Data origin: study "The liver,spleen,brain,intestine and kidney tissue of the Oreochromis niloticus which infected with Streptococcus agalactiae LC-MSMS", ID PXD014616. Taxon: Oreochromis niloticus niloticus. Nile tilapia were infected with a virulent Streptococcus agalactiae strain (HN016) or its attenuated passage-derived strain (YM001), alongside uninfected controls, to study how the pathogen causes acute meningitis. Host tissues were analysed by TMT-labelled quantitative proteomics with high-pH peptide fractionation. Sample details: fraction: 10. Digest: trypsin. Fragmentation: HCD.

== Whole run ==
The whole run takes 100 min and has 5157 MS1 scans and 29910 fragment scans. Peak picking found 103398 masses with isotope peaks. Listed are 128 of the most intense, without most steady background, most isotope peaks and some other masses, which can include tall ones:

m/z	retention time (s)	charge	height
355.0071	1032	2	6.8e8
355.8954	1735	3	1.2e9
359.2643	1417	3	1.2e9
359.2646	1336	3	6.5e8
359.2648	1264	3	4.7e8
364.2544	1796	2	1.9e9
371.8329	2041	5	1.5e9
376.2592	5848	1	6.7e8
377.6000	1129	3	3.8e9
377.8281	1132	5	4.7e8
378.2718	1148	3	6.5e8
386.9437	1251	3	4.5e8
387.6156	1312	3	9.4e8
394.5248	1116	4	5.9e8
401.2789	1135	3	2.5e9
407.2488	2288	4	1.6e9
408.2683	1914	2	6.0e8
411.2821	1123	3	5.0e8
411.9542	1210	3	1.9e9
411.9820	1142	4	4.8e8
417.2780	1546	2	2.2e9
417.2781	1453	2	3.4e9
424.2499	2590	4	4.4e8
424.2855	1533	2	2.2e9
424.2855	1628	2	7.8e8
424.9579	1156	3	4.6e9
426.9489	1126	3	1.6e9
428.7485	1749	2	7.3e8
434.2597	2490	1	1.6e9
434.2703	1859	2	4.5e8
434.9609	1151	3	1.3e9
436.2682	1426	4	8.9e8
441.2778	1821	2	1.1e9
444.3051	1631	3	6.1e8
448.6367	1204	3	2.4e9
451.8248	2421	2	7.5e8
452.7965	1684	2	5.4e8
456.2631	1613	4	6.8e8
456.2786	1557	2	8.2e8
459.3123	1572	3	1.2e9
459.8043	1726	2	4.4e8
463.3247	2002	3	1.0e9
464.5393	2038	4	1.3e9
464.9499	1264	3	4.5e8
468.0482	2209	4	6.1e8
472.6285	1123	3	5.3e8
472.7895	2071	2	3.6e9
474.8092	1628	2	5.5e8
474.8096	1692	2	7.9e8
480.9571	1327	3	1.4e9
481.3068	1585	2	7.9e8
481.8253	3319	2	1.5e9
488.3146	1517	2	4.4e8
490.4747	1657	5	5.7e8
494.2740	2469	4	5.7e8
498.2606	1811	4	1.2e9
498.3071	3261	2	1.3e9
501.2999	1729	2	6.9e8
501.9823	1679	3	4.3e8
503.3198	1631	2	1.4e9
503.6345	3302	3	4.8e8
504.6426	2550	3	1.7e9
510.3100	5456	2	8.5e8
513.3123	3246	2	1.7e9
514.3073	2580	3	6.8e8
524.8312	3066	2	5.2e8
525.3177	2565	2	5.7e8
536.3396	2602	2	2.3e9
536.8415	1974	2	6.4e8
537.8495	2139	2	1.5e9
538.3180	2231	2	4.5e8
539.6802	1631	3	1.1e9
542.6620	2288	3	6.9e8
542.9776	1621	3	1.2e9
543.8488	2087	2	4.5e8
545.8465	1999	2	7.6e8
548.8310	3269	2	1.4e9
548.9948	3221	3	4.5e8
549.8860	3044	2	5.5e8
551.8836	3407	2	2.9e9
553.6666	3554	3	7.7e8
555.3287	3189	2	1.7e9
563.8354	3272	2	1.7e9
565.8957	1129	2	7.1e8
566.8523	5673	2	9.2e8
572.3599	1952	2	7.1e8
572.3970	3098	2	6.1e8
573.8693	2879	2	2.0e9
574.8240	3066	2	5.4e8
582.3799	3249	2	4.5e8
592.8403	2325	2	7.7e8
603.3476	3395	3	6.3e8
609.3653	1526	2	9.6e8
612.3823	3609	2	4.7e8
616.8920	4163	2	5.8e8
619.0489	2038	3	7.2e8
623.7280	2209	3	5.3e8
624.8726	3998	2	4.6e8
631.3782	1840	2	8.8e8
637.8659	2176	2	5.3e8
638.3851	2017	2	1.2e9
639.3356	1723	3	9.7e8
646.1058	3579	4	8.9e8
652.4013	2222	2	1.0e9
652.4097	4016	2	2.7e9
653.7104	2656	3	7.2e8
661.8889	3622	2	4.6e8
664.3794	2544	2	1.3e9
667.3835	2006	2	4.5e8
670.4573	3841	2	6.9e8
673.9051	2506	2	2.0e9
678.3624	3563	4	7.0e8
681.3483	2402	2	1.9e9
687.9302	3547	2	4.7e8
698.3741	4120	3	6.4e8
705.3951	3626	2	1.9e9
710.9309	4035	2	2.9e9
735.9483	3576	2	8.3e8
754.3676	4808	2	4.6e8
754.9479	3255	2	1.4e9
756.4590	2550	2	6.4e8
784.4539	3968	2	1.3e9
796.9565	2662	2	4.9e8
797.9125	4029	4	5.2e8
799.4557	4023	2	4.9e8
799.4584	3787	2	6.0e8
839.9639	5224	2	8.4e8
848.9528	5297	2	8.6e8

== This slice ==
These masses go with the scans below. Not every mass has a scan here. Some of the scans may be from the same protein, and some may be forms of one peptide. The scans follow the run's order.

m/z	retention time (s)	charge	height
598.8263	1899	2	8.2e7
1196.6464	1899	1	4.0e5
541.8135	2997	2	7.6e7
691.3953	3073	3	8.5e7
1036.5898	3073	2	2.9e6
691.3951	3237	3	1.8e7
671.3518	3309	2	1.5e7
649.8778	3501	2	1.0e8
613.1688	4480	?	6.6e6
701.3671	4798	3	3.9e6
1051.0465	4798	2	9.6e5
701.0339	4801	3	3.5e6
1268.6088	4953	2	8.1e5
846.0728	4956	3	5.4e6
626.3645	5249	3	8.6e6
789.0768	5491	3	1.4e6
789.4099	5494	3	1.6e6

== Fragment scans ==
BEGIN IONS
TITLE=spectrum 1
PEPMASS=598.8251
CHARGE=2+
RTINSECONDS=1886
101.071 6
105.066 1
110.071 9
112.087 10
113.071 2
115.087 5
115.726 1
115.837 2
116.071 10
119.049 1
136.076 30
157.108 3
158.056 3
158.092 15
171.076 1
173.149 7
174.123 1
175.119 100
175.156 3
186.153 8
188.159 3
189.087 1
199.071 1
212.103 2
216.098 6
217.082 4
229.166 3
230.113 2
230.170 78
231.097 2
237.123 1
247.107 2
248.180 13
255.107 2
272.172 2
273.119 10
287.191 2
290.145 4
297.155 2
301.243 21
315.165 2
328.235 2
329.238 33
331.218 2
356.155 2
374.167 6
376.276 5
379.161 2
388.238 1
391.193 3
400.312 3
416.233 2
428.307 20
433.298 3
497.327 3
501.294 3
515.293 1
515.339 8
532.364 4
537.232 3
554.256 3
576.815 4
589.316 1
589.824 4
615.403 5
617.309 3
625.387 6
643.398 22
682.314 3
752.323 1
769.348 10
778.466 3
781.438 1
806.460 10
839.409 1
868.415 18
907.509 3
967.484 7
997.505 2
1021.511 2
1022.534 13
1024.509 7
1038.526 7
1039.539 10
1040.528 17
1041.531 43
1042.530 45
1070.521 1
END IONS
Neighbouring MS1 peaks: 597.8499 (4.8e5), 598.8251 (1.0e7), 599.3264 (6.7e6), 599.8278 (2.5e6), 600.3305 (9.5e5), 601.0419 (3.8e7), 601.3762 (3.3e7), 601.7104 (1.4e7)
Explained peaks: 101.071 = immonium Q, 112.087 = immonium R-NH3, 136.076 = immonium Y, 157.108 = y1-H2O, 158.092 = y1-NH3, 175.119 = y1, 189.087 = int(TD-CO), 199.071 = int(TD-H2O), 216.098 = int(SQ), 217.082 = int(TD), 230.170 = cleaved tag, 273.119 = y2-NH3, 290.145 = y2, 297.155 = int(VSQ-H2O), 301.243 = a1, 315.165 = int(VSQ), 329.238 = b1, 374.167 = y3-NH3, 379.161 = int(SQY), 391.193 = y3, 400.312 = a2, 428.307 = b2, 497.327 = b3-H2O, 515.339 = b3, 537.232 = y4-NH3, 554.256 = y4, 589.824 = precursor-H2O 2+, 615.403 = a4, 625.387 = b4-H2O, 643.398 = b4, 682.314 = y5, 752.323 = y6-NH3, 769.348 = y6, 778.466 = a5, 806.460 = b5, 868.415 = y7, 907.509 = b6, 1022.534 = b7
Peptide: (tmt)-VVSQYTDR [very high]
Protein: Fibrinogen beta chain (fgb, I3K9D6)

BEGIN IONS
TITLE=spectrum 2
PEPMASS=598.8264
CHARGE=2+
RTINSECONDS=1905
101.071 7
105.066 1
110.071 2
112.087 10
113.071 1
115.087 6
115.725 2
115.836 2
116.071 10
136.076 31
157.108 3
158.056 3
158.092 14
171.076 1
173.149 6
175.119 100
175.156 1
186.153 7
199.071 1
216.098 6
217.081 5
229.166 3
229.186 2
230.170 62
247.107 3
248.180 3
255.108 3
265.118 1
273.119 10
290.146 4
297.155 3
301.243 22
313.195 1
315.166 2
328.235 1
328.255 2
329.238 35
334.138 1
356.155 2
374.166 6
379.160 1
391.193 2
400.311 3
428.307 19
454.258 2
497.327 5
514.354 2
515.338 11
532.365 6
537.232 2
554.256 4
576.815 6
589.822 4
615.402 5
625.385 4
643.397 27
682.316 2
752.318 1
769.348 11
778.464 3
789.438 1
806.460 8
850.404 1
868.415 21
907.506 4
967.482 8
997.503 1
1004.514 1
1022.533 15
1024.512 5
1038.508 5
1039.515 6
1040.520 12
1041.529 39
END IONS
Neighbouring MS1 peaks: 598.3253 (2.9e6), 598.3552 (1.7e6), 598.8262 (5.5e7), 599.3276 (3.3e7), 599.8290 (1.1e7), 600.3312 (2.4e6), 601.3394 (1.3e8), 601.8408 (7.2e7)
The same precursor as scan 1 and at about the same time. The peaks in common include that scan's b7, y1, y2, y3, y4, y5, y6 and y7.
Explained peaks: 101.071 = immonium Q, 112.087 = immonium R-NH3, 136.076 = immonium Y, 157.108 = y1-H2O, 158.092 = y1-NH3, 175.119 = y1, 199.071 = int(TD-H2O), 216.098 = int(SQ), 217.081 = int(TD), 230.170 = cleaved tag, 247.107 = int(YT-H2O), 265.118 = int(YT), 273.119 = y2-NH3, 290.146 = y2, 297.155 = int(VSQ-H2O), 301.243 = a1, 315.166 = int(VSQ), 329.238 = b1, 374.166 = y3-NH3, 379.160 = int(SQY), 391.193 = y3, 400.311 = a2, 428.307 = b2, 497.327 = b3-H2O, 515.338 = b3, 537.232 = y4-NH3, 554.256 = y4, 589.822 = precursor-H2O 2+, 615.402 = a4, 625.385 = b4-H2O, 643.397 = b4, 682.316 = y5, 752.318 = y6-NH3, 769.348 = y6, 778.464 = a5, 789.438 = b5-NH3, 806.460 = b5, 850.404 = y7-H2O, 868.415 = y7, 907.506 = b6, 1022.533 = b7
Peptide: (tmt)-VVSQYTDR [very high]
Protein: Fibrinogen beta chain (fgb, I3K9D6)

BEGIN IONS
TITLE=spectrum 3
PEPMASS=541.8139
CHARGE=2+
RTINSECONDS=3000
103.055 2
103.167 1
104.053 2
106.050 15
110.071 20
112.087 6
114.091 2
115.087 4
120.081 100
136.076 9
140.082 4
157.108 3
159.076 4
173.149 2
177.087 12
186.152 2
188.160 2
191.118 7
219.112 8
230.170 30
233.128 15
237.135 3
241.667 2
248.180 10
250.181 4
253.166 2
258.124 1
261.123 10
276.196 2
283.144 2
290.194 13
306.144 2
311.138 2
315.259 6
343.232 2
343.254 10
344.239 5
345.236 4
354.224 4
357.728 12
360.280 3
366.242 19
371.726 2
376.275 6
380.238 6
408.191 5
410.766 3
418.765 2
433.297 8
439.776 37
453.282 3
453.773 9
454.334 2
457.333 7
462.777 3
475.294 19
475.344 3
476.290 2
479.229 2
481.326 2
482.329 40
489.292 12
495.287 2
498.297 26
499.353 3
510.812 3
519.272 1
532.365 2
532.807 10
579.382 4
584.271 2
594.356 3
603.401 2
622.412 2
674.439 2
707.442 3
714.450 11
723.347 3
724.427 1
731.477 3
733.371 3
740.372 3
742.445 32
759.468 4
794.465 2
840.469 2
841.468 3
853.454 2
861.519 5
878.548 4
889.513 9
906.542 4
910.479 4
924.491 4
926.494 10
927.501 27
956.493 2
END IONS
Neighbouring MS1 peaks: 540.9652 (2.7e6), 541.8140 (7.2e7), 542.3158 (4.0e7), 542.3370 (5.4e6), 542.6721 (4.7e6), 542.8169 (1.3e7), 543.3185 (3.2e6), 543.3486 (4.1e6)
Explained peaks: 106.050 = y1, 112.087 = immonium R-NH3, 120.081 = immonium F, 136.076 = immonium Y, 159.076 = y2-H2O, 177.087 = y2, 191.118 = int(FA-CO), 219.112 = int(FA), 230.170 = cleaved tag, 233.128 = int(PY-CO), 261.123 = int(PY), 283.144 = int(YF-CO), 306.144 = y3-H2O, 311.138 = int(YF), 315.259 = a1, 343.254 = b1, 371.726 = b4-NH3 2+, 380.238 = b4 2+, 408.191 = int(PYF), 453.773 = b5 2+, 479.229 = int(PYFA), 482.329 = b2-NH3, 489.292 = b6 2+, 499.353 = b2, 532.807 = precursor-H2O 2+, 579.382 = b3-NH3, 584.271 = y5, 723.347 = y6-NH3, 731.477 = a4, 740.372 = y6, 742.445 = b4-NH3, 759.468 = b4, 878.548 = a5, 889.513 = b5-NH3, 906.542 = b5
Peptide: (tmt)-IRPYFAS [high]
Protein: Fibrinogen beta chain (fgb, I3K9D6)

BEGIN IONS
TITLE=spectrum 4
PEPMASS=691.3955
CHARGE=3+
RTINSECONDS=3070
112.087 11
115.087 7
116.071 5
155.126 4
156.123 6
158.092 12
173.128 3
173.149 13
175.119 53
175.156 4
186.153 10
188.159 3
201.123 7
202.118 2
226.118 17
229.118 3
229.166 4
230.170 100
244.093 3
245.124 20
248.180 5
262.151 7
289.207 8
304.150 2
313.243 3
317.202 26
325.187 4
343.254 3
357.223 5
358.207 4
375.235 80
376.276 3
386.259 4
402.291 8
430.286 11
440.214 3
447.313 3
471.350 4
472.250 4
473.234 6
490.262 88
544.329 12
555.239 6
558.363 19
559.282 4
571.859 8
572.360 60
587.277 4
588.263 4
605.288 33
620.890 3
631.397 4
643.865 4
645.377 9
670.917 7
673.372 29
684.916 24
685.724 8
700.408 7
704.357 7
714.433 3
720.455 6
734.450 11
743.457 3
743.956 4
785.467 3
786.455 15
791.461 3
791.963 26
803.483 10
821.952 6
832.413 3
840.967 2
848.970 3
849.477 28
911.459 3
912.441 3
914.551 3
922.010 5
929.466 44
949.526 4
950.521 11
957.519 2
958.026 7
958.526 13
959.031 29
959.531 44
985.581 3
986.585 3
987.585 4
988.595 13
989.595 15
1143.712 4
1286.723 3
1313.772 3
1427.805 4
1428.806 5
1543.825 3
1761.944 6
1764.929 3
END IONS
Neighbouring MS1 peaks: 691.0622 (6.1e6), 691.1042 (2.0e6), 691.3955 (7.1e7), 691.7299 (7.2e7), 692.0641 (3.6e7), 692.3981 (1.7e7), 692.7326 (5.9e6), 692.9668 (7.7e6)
Explained peaks: 112.087 = immonium R-NH3, 158.092 = y1-NH3, 173.128 = int(LS-CO), 175.119 = y1, 201.123 = int(LS), 226.118 = int(PQ), 229.118 = int(DL), 230.170 = cleaved tag, 244.093 = int(NE), 245.124 = y2-NH3, 262.151 = y2, 289.207 = a1, 317.202 = b1, 325.187 = int(PQV), 357.223 = y3-H2O, 358.207 = y3-NH3, 375.235 = y3, 402.291 = a2, 430.286 = b2, 440.214 = int(PQVN(deam)), 471.350 = int(LK(tmt)), 472.250 = y4-H2O, 473.234 = y4-NH3, 490.262 = y4, 544.329 = b3, 555.239 = int(PQVN(deam)D), 572.360 = b6 2+, 587.277 = y5-H2O, 588.263 = y5-NH3, 605.288 = y5, 620.890 = b7 2+, 643.865 = y9 2+, 645.377 = a4, 673.372 = b4, 684.916 = b8 2+, 685.724 = precursor-NH3 3+, 700.408 = y10 2+, 704.357 = y6, 714.433 = int(NELK(tmt)), 734.450 = b9 2+, 786.455 = b5, 791.963 = b10 2+, 821.952 = y12 2+, 832.413 = y7, 840.967 = b11-NH3 2+, 849.477 = b11 2+, 911.459 = y8-H2O, 912.441 = y8-NH3, 929.466 = y8, 949.526 = b13 2+, 1143.712 = b6, 1286.723 = y9
Peptide: (tmt)-SINELK(tmt)PQVN(deam)DLSR [very high]
Protein: Fibrinogen beta chain (fgb, I3K9D6)

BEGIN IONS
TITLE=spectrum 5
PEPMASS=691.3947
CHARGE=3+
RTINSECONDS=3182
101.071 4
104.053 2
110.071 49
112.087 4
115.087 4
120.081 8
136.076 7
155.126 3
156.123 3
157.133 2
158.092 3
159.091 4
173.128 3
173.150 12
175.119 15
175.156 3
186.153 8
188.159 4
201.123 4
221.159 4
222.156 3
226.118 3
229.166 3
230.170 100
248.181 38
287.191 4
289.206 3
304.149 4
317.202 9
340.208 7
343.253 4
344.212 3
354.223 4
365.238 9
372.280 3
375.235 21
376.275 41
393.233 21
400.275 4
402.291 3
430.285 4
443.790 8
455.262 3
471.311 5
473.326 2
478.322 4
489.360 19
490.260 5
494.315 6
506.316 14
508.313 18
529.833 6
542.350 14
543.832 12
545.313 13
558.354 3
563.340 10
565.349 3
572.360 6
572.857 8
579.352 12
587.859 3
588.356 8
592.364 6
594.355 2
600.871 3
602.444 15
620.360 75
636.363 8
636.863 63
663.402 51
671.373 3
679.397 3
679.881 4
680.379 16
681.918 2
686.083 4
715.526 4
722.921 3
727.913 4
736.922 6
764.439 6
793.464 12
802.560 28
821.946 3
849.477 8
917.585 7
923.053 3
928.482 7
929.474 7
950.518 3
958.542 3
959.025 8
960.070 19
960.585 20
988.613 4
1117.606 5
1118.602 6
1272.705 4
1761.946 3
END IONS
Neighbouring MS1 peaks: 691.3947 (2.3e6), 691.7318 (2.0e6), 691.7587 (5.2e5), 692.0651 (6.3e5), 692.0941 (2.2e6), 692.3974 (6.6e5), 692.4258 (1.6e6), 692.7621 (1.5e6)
The same precursor as scan 4, but 2 min later. A modification may sit on another residue here, which would move the fragments between the two sites. Recurring here: that scan's b1, b2, b11 2+, y1, y3, y4 and y12 2+.
Explained peaks: 101.071 = immonium Q, 112.087 = immonium R-NH3, 158.092 = y1-NH3, 175.119 = y1, 230.170 = cleaved tag, 289.206 = a1, 317.202 = b1, 375.235 = y3, 402.291 = a2, 430.285 = b2, 490.260 = y4, 545.313 = b3, 572.857 = b6 2+, 764.439 = y11 2+, 821.946 = y12 2+, 849.477 = b11 2+, 928.482 = y8
Peptide: (tmt)-SIN(deam)ELK(tmt)PQVNDLSR [low]
Protein: Fibrinogen beta chain (fgb, I3K9D6), if the peptide is right

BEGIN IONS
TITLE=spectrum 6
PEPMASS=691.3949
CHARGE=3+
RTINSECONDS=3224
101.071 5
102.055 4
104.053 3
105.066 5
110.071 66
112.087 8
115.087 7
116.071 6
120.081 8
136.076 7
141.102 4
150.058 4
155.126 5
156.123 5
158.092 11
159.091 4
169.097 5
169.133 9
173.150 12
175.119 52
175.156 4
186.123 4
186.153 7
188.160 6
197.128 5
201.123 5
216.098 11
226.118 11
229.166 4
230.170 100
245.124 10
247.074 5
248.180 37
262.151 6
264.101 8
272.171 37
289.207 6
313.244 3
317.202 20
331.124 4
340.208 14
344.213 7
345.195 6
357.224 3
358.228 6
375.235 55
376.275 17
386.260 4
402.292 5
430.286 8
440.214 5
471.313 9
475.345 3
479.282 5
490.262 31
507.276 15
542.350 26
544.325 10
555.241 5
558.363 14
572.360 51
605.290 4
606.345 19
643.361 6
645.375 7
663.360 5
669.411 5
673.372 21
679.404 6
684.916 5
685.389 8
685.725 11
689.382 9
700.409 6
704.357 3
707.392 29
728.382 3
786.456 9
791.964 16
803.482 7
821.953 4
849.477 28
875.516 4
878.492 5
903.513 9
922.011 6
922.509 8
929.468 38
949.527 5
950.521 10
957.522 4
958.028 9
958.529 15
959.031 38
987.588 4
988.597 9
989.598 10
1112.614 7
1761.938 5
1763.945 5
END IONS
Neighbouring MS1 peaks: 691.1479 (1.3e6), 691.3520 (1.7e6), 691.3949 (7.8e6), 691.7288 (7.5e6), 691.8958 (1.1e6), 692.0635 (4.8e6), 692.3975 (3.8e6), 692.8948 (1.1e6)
Same precursor as scan 4, but 3 min later. Recurring here: scan 4's y2, y3, y4, y5, y6, y8, y10 2+ and y12 2+.
Explained peaks: 101.071 = immonium Q, 102.055 = immonium E, 112.087 = immonium R-NH3, 158.092 = y1-NH3, 175.119 = y1, 230.170 = cleaved tag, 245.124 = y2-NH3, 262.151 = y2, 289.207 = a1, 317.202 = b1, 357.224 = y3-H2O, 375.235 = y3, 402.292 = a2, 430.286 = b2, 440.214 = int(PQVN(deam)), 490.262 = y4, 544.325 = b3, 555.241 = int(PQVN(deam)D), 572.360 = b6 2+, 605.290 = y5, 645.375 = a4, 673.372 = b4, 684.916 = b8 2+, 685.389 = precursor-H2O 3+, 685.725 = precursor-NH3 3+, 700.409 = y10 2+, 704.357 = y6, 786.456 = b5, 791.964 = b10 2+, 821.953 = y12 2+, 849.477 = b11 2+, 878.492 = y13 2+, 929.468 = y8, 949.527 = b13 2+
Peptide: (tmt)-SINELK(tmt)PQVN(deam)DLSR [very high]
Protein: Fibrinogen beta chain (fgb, I3K9D6)

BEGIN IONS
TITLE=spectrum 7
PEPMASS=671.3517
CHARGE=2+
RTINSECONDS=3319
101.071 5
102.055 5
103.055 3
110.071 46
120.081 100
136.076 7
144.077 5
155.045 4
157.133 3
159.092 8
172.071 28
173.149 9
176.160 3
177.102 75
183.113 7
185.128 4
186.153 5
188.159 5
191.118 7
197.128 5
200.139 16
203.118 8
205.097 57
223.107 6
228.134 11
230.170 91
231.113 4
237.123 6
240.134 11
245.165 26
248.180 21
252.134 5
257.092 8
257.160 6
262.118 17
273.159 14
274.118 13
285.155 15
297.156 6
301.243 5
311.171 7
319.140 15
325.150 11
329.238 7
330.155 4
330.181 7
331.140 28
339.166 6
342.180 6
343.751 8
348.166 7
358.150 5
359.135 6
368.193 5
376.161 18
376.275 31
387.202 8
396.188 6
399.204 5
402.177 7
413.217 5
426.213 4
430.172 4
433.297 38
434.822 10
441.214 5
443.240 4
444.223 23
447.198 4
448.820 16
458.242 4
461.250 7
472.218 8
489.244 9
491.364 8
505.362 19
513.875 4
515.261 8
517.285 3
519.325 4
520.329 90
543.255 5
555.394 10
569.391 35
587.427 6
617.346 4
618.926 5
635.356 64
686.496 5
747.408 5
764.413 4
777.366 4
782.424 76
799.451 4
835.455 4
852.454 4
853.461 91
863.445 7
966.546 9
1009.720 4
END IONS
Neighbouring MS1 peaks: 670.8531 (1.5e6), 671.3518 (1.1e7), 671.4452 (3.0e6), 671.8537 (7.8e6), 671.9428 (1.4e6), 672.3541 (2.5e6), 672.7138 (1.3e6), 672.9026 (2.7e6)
Explained peaks: 120.081 = immonium F, 144.077 = int(GN-CO), 157.133 = int(IA-CO), 172.071 = int(GN), 177.102 = a2, 185.128 = int(IA), 200.139 = int(NI-CO), 205.097 = b2, 228.134 = int(NI), 230.170 = cleaved tag, 262.118 = b3, 285.155 = int(GNI), 319.140 = int(FGN), 348.166 = a4, 358.150 = b4-H2O, 359.135 = b4-NH3, 376.161 = b4, 376.275 = y1, 433.297 = y2, 461.250 = a5, 472.218 = b5-NH3, 489.244 = b5, 520.329 = y3, 543.255 = b6-NH3, 617.346 = y4-H2O, 635.356 = y4, 764.413 = y5-H2O, 782.424 = y5, 835.455 = y6-H2O, 853.461 = y6, 966.546 = y7
Peptide: GFGNIAFDSGK(tmt) [very high]
Protein: Fibrinogen beta chain (fgb, I3K9D6)

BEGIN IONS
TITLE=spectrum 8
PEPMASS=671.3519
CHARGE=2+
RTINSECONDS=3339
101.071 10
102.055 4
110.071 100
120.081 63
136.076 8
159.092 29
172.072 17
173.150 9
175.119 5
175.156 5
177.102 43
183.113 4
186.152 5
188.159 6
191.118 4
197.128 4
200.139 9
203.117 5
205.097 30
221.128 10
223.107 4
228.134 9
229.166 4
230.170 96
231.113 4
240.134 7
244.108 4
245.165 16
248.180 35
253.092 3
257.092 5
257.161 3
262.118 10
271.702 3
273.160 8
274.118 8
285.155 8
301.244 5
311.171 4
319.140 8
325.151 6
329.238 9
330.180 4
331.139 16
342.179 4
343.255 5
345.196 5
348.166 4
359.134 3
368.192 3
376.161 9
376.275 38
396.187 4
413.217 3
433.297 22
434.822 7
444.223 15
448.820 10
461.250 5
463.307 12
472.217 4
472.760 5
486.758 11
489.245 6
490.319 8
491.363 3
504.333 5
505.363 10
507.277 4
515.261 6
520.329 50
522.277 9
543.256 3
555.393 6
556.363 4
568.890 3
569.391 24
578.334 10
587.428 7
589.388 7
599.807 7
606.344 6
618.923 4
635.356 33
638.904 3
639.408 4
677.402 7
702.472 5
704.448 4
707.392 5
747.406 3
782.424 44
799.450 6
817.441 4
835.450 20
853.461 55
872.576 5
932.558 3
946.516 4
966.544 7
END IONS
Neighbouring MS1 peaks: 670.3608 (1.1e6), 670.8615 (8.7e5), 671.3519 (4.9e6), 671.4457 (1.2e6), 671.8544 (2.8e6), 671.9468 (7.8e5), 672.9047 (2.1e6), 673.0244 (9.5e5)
Same precursor as scan 7 and at about the same time. The peaks in common include scan 7's b5, y1, y2, y3, y4, y5, y6 and y7.
Explained peaks: 120.081 = immonium F, 177.102 = a2, 205.097 = b2, 230.170 = cleaved tag, 244.108 = b3-H2O, 262.118 = b3, 285.155 = int(GNI), 319.140 = int(FGN), 348.166 = a4, 359.134 = b4-NH3, 376.161 = b4, 376.275 = y1, 433.297 = y2, 461.250 = a5, 472.217 = b5-NH3, 489.245 = b5, 520.329 = y3, 543.256 = b6-NH3, 635.356 = y4, 782.424 = y5, 835.450 = y6-H2O, 853.461 = y6, 966.544 = y7
Peptide: GFGNIAFDSGK(tmt) [very high]
Protein: Fibrinogen beta chain (fgb, I3K9D6)

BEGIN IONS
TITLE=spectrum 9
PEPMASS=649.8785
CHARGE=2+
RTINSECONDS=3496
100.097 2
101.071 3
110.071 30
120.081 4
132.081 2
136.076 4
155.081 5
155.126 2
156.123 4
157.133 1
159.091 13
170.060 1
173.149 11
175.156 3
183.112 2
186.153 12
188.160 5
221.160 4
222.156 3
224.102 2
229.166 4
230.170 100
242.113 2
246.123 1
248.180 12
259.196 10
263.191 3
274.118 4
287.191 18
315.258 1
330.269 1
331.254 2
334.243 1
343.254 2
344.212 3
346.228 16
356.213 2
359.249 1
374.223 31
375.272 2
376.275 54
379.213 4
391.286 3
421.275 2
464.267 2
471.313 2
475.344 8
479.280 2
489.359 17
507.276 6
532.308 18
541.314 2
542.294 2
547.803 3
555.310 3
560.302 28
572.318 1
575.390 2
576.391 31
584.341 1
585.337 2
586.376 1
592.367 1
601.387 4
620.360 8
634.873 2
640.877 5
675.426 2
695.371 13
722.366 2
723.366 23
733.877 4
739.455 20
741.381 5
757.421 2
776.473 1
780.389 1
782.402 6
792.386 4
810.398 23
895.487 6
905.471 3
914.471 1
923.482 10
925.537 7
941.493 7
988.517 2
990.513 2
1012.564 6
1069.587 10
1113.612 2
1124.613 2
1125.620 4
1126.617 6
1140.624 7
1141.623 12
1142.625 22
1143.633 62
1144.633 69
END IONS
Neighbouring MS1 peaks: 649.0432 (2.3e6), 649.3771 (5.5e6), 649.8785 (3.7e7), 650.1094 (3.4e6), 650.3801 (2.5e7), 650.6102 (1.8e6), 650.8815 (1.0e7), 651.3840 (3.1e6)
Explained peaks: 136.076 = immonium Y, 159.091 = immonium W, 230.170 = cleaved tag, 259.196 = a1, 287.191 = b1, 346.228 = a2, 356.213 = b2-H2O, 359.249 = y1-NH3, 374.223 = b2, 376.275 = y1, 489.359 = y2, 532.308 = a3, 542.294 = b3-H2O, 560.302 = b3, 576.391 = y3, 640.877 = precursor-H2O 2+, 695.371 = a4, 723.366 = b4, 739.455 = y4, 782.402 = a5, 792.386 = b5-H2O, 810.398 = b5, 895.487 = a6, 905.471 = b6-H2O, 923.482 = b6, 925.537 = y5, 1012.564 = y6
Peptide: (tmt)-GSWYSLK(tmt) [very high]
Protein: Fibrinogen beta chain (fgb, I3K9D6)

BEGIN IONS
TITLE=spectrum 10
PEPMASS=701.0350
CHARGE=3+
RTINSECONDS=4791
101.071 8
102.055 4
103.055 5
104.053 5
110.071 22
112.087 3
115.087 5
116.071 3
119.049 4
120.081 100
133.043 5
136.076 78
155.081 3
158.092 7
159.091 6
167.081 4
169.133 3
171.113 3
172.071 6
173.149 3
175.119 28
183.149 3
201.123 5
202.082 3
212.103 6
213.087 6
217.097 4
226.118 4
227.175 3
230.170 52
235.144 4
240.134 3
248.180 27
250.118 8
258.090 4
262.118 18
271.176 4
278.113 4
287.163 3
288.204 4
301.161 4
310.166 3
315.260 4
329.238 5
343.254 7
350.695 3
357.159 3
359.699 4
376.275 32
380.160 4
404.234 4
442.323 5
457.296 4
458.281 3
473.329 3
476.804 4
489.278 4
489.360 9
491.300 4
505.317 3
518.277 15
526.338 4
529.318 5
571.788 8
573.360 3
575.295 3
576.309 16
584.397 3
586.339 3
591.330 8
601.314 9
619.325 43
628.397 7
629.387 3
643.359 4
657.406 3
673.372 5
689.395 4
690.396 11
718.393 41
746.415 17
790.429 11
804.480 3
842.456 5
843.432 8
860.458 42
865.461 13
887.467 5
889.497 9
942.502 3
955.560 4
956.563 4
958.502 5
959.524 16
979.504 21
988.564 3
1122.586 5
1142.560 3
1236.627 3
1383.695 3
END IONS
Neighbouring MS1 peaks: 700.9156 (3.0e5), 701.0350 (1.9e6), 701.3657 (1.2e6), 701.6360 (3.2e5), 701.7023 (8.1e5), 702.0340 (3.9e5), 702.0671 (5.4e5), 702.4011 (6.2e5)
Explained peaks: 112.087 = immonium R-NH3, 120.081 = immonium F, 136.076 = immonium Y, 158.092 = y1-NH3, 171.113 = int(GI), 172.071 = int(NG), 175.119 = y1, 201.123 = int(TV), 202.082 = int(SN), 230.170 = cleaved tag, 250.118 = int(NY-CO), 262.118 = int(FN), 271.176 = y2-NH3, 278.113 = int(NY), 288.204 = y2, 404.234 = b2, 489.278 = y4, 518.277 = b3, 576.309 = y5, 591.330 = a4, 601.314 = b4-H2O, 619.325 = b4, 689.395 = y6, 690.396 = a5, 718.393 = b5, 746.415 = y7, 843.432 = y8-NH3, 860.458 = y8, 865.461 = b6, 942.502 = y9-NH3, 959.524 = y9, 979.504 = b7, 1122.586 = y10, 1142.560 = b8, 1236.627 = y11, 1383.695 = y12
Peptide: (tmt)-SSNTVFNYVNGISNSLR [very high]
Protein: Fibrinogen beta chain (fgb, I3K9D6)

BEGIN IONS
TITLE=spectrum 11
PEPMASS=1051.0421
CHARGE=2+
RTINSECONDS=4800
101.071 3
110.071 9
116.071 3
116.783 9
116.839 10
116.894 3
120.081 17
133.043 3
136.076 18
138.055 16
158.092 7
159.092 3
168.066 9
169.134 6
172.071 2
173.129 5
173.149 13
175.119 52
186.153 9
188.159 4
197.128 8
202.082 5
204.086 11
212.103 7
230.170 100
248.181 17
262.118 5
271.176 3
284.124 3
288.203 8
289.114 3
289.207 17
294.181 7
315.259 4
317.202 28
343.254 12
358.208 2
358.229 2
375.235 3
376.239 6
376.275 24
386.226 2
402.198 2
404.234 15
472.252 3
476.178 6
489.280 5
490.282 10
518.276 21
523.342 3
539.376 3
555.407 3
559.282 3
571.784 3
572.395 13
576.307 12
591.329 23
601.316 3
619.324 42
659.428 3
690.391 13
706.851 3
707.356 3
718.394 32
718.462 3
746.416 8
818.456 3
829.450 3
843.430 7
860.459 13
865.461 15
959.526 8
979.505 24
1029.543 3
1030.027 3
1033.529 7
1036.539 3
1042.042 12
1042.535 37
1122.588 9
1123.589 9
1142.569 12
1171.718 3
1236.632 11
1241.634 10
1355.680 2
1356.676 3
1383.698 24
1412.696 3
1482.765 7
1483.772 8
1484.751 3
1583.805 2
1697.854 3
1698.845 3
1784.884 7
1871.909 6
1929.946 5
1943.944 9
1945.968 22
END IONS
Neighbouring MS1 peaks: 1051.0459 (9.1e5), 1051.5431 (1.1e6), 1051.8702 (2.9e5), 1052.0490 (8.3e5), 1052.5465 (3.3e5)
Same neutral mass as scan 10, at another charge and at about the same time. Shared peaks include that scan's y4, y5, y7, y8, y9, y10, y11 and y12.
Explained peaks: 120.081 = immonium F, 136.076 = immonium Y, 158.092 = y1-NH3, 172.071 = int(NG), 175.119 = y1, 202.082 = int(SN), 230.170 = cleaved tag, 262.118 = int(FN), 271.176 = y2-NH3, 288.203 = y2, 289.114 = int(SNS), 289.207 = a1, 317.202 = b1, 358.208 = y3-NH3, 375.235 = y3, 376.239 = a2, 386.226 = b2-H2O, 402.198 = int(SNTV), 404.234 = b2, 472.252 = y4-NH3, 489.280 = y4, 490.282 = a3, 518.276 = b3, 559.282 = y5-NH3, 576.307 = y5, 591.329 = a4, 601.316 = b4-H2O, 619.324 = b4, 718.394 = b5, 746.416 = y7, 843.430 = y8-NH3, 860.459 = y8, 865.461 = b6, 959.526 = y9, 979.505 = b7, 1042.042 = precursor-H2O 2+, 1042.535 = precursor-NH3 2+, 1122.588 = y10, 1123.589 = y10 isotope, 1142.569 = b8, 1236.632 = y11, 1241.634 = b9, 1355.680 = b10, 1356.676 = b10 isotope, 1383.698 = y12, 1412.696 = b11, 1482.765 = y13, 1483.772 = y13 isotope, 1583.805 = y14, 1697.854 = y15, 1698.845 = y15 isotope, 1784.884 = y16
Peptide: (tmt)-SSNTVFNYVNGISNSLR [very high]
Protein: Fibrinogen beta chain (fgb, I3K9D6)

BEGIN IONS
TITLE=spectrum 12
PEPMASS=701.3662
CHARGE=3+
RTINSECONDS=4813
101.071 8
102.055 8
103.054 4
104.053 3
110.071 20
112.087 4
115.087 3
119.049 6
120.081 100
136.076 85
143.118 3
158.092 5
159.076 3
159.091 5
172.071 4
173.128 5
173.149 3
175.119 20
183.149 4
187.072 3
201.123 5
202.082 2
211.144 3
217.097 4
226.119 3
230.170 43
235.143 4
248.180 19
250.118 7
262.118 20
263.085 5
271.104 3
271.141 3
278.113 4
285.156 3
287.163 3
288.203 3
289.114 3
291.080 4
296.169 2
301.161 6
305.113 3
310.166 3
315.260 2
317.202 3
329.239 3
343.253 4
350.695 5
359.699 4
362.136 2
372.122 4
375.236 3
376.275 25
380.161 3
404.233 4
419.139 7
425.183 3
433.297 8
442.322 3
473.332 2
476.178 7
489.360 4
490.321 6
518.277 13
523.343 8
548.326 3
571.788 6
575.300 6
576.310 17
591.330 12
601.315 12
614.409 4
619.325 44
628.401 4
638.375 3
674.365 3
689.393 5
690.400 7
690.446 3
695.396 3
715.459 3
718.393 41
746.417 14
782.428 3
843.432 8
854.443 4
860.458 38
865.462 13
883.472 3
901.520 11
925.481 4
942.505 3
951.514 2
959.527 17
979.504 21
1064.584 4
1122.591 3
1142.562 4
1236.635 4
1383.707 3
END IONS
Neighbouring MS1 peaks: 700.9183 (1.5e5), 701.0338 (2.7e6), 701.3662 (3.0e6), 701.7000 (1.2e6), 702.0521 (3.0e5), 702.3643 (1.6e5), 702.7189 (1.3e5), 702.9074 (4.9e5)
Explained peaks: 112.087 = immonium R-NH3, 120.081 = immonium F, 136.076 = immonium Y, 158.092 = y1-NH3, 172.071 = int(NG), 173.128 = int(TV-CO), 175.119 = y1, 201.123 = int(TV), 202.082 = int(SN), 230.170 = cleaved tag, 250.118 = int(NY-CO), 262.118 = int(FN), 271.104 = int(SNS-H2O), 271.141 = int(VNG), 278.113 = int(NY), 285.156 = int(NGI), 288.203 = y2, 289.114 = int(SNS), 317.202 = b1, 375.236 = y3, 404.233 = b2, 425.183 = int(FNY), 518.277 = b3, 576.310 = y5, 591.330 = a4, 601.315 = b4-H2O, 619.325 = b4, 689.393 = y6, 690.400 = a5, 718.393 = b5, 746.417 = y7, 843.432 = y8-NH3, 860.458 = y8, 865.462 = b6, 942.505 = y9-NH3, 951.514 = a7, 959.527 = y9, 979.504 = b7, 1122.591 = y10, 1142.562 = b8, 1236.635 = y11, 1383.707 = y12
Peptide: (tmt)-SSNTVFNYVNGISNSLR via the M+1 peak [very high]
Protein: Fibrinogen beta chain (fgb, I3K9D6)

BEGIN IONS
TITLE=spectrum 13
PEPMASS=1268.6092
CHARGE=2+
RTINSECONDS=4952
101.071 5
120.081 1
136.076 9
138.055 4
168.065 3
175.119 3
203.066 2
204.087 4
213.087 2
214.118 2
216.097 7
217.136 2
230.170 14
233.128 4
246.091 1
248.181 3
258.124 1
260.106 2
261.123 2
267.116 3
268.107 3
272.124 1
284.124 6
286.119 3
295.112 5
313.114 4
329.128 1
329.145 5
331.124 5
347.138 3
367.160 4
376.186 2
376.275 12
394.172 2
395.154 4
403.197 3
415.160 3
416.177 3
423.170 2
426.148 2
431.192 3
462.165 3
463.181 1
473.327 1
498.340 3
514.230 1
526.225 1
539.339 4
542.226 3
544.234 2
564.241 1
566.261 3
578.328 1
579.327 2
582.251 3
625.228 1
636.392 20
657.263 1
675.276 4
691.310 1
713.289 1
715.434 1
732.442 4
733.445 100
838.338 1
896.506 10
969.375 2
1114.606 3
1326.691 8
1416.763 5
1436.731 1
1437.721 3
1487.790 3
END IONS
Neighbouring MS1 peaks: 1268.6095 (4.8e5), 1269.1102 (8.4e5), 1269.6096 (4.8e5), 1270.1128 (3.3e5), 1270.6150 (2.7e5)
Explained peaks: 101.071 = immonium Q, 120.081 = immonium F, 136.076 = immonium Y, 203.066 = int(DS), 213.087 = int(PD), 214.118 = b3, 216.097 = int(SQ), 230.170 = cleaved tag, 233.128 = int(YP-CO), 260.106 = int(QM), 261.123 = int(YP), 267.116 = int(MY-CO), 272.124 = int(GVD), 284.124 = int(PDA), 295.112 = int(MY), 313.114 = int(DSQ-H2O), 329.128 = int(SQM-H2O), 329.145 = b4, 331.124 = int(DSQ), 347.138 = int(SQM), 376.275 = y1, 416.177 = b5, 423.170 = int(QMY), 426.148 = int(MYM), 431.192 = int(PDAF), 462.165 = int(DSQM), 526.225 = b6-H2O, 539.339 = y2, 544.234 = b6, 636.392 = y3, 657.263 = b7-H2O, 675.276 = b7, 691.310 = int(PDAFYP), 715.434 = y4-H2O, 733.445 = y4, 838.338 = b8, 896.506 = y5, 969.375 = b9, 1114.606 = y7, 1326.691 = y9, 1436.731 = y10-H2O, 1437.721 = y10-NH3
Peptide: GGVDSQMYMIQPDAFYPPYK(tmt) [very high]
Protein: Fibrinogen beta chain (fgb, I3K9D6)

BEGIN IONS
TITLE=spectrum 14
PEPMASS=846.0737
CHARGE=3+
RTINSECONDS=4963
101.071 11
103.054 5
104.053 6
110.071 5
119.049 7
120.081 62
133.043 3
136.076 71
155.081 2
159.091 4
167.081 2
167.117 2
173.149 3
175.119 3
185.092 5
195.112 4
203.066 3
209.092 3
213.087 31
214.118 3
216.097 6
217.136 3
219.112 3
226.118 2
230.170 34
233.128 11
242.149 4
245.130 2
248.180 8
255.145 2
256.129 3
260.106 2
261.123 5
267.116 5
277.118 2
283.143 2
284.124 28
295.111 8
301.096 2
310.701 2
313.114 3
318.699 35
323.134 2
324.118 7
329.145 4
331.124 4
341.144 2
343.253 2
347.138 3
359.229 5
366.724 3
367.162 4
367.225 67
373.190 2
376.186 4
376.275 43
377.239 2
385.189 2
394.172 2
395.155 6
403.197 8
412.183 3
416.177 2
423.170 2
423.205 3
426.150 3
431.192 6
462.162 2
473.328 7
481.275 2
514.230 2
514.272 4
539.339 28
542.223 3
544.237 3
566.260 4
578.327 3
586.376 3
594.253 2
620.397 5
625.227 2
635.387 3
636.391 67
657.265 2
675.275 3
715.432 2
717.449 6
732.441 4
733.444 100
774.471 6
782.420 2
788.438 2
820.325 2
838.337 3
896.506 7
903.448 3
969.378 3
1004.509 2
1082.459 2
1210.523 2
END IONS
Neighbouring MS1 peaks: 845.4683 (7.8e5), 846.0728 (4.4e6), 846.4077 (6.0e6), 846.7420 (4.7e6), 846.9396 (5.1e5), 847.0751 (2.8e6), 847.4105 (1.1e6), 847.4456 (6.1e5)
The same neutral mass as scan 13, in a different charge state and at about the same time. Shared peaks include that scan's b7, b8, b9, y1, y2, y3, y4 and y5.
Explained peaks: 101.071 = immonium Q, 104.053 = immonium M, 120.081 = immonium F, 136.076 = immonium Y, 167.117 = int(PP-CO), 185.092 = int(PD-CO), 195.112 = int(PP), 203.066 = int(DS), 213.087 = int(PD), 214.118 = b3, 216.097 = int(SQ), 217.136 = int(MI-CO), 219.112 = int(AF), 226.118 = int(QP), 230.170 = cleaved tag, 233.128 = int(YP-CO), 242.149 = int(IQ), 245.130 = int(MI), 260.106 = int(QM), 261.123 = int(YP), 267.116 = int(MY-CO), 284.124 = int(PDA), 295.111 = int(MY), 313.114 = int(DSQ-H2O), 318.699 = y3 2+, 329.145 = b4, 331.124 = int(DSQ), 341.144 = int(QPD), 347.138 = int(SQM), 367.225 = y4 2+, 373.190 = int(MIQ), 376.275 = y1, 412.183 = int(QPDA), 416.177 = b5, 423.170 = int(QMY), 426.150 = int(MYM), 431.192 = int(PDAF), 462.162 = int(DSQM), 539.339 = y2, 544.237 = b6, 594.253 = int(PDAFY), 636.391 = y3, 657.265 = b7-H2O, 675.275 = b7, 715.432 = y4-H2O, 733.444 = y4, 820.325 = b8-H2O, 838.337 = b8, 896.506 = y5, 969.378 = b9, 1082.459 = b10, 1210.523 = b11
Peptide: GGVDSQMYMIQPDAFYPPYK(tmt) [very high]
Protein: Fibrinogen beta chain (fgb, I3K9D6)

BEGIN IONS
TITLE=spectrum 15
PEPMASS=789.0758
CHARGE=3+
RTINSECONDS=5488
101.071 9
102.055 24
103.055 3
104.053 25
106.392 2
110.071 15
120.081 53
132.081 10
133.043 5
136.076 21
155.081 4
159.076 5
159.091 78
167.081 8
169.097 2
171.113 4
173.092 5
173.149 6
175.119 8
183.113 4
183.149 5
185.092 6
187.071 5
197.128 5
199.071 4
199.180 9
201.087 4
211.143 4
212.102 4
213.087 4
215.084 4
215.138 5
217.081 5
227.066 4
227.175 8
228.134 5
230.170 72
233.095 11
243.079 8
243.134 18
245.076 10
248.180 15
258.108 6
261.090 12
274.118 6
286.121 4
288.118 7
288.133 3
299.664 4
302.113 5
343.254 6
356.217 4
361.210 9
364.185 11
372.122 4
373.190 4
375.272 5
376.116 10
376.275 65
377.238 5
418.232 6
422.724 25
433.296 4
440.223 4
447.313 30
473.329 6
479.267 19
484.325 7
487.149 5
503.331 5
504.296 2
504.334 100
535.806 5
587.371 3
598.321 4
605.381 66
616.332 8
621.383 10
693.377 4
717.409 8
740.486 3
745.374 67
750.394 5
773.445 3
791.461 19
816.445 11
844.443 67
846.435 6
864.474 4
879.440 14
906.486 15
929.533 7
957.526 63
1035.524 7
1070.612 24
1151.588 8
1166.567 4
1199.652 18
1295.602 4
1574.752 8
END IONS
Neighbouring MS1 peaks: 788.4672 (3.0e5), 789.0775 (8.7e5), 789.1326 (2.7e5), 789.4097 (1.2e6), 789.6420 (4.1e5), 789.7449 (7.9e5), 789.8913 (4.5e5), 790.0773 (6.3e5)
Explained peaks: 102.055 = immonium E, 104.053 = immonium M, 155.081 = int(GP), 159.076 = int(TG), 159.091 = immonium W, 199.180 = int(LI-CO), 215.138 = int(IE-CO), 217.081 = int(ED-CO), 227.066 = int(ED-H2O), 227.175 = int(LI), 230.170 = cleaved tag, 233.095 = int(EM-CO), 243.079 = int(EM-H2O), 243.134 = int(IE), 245.076 = int(ED), 261.090 = int(EM), 274.118 = int(DW-CO), 288.133 = int(WT), 302.113 = int(DW), 356.217 = int(LIE), 361.210 = b1, 376.116 = int(MED), 376.275 = y1, 418.232 = b2, 447.313 = y2, 504.334 = y3, 587.371 = y4-H2O, 598.321 = b4-H2O, 605.381 = y4, 616.332 = b4, 745.374 = b5, 773.445 = y5-H2O, 791.461 = y5, 816.445 = a6, 844.443 = b6, 906.486 = y6, 929.533 = a7, 957.526 = b7, 1035.524 = y7, 1070.612 = b8, 1166.567 = y8, 1199.652 = b9, 1295.602 = y9, 1574.752 = b12
Peptide: (tmt)-MGPTEVLIEMEDWTGAK(tmt) [very high]
Protein: Fibrinogen beta chain (fgb, I3K9D6)

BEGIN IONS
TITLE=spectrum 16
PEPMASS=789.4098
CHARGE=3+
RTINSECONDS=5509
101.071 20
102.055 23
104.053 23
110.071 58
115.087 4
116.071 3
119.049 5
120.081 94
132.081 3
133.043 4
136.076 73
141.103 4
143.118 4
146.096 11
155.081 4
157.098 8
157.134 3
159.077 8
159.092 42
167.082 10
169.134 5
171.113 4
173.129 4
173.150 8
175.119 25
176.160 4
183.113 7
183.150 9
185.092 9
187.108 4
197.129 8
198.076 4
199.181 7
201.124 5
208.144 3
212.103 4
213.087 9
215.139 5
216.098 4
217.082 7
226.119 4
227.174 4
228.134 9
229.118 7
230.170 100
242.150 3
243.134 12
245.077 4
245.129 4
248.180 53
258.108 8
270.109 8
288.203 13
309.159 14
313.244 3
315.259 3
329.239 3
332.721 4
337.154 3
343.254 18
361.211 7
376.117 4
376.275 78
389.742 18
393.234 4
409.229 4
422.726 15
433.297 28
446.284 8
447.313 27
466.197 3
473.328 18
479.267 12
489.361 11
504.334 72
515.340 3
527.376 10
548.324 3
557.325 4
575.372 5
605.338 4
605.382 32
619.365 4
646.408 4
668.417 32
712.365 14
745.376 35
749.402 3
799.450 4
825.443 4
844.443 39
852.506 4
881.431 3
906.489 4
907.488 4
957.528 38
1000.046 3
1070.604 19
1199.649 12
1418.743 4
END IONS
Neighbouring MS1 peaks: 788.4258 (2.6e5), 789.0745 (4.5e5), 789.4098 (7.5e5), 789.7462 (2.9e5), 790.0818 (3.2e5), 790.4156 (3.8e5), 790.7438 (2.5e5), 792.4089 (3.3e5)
Explained peaks: 102.055 = immonium E, 104.053 = immonium M, 159.092 = immonium W, 230.170 = cleaved tag, 361.211 = b1, 376.117 = int(MED), 376.275 = y1, 447.313 = y2, 504.334 = y3, 605.382 = y4, 745.376 = b5, 844.443 = b6, 906.489 = y6, 907.488 = y6 isotope, 957.528 = b7, 1070.604 = b8, 1199.649 = b9
Peptide: (tmt)-MGPTEVLIEMEDWTGAK(tmt) via the M+1 peak [very high]
Protein: Fibrinogen beta chain (fgb, I3K9D6)

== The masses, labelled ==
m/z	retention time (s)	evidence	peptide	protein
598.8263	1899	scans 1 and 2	(tmt)-VVSQYTDR	fgb
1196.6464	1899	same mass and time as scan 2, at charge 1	(tmt)-VVSQYTDR	fgb
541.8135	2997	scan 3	(tmt)-IRPYFAS	fgb
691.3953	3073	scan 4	(tmt)-SINELK(tmt)PQVN(deam)DLSR	fgb
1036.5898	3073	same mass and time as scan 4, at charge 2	(tmt)-SINELK(tmt)PQVN(deam)DLSR	fgb
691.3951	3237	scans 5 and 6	(tmt)-SINELK(tmt)PQVN(deam)DLSR	fgb
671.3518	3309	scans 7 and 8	GFGNIAFDSGK(tmt)	fgb
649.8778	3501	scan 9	(tmt)-GSWYSLK(tmt)	fgb
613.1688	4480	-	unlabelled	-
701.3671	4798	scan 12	(tmt)-SSNTVFNYVNGISNSLR via the M+1 peak	fgb
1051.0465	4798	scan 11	(tmt)-SSNTVFNYVNGISNSLR	fgb
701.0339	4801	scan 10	(tmt)-SSNTVFNYVNGISNSLR	fgb
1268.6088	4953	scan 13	GGVDSQMYMIQPDAFYPPYK(tmt)	fgb
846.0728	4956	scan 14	GGVDSQMYMIQPDAFYPPYK(tmt)	fgb
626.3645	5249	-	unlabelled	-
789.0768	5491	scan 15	(tmt)-MGPTEVLIEMEDWTGAK(tmt)	fgb
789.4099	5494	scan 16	(tmt)-MGPTEVLIEMEDWTGAK(tmt) via the M+1 peak	fgb

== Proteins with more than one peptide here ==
- Scans 1, 2, 3, 4, 6, 7, 8, 9, 10, 11, 12, 13, 14, 15 and 16: 8 peptides of Fibrinogen beta chain (fgb, I3K9D6). These scans cover residues 148-178, 190-197, 270-289, 324-334, 356-372, 493-499 and 505-511 of its 512 residues. Scan 5 may belong here too.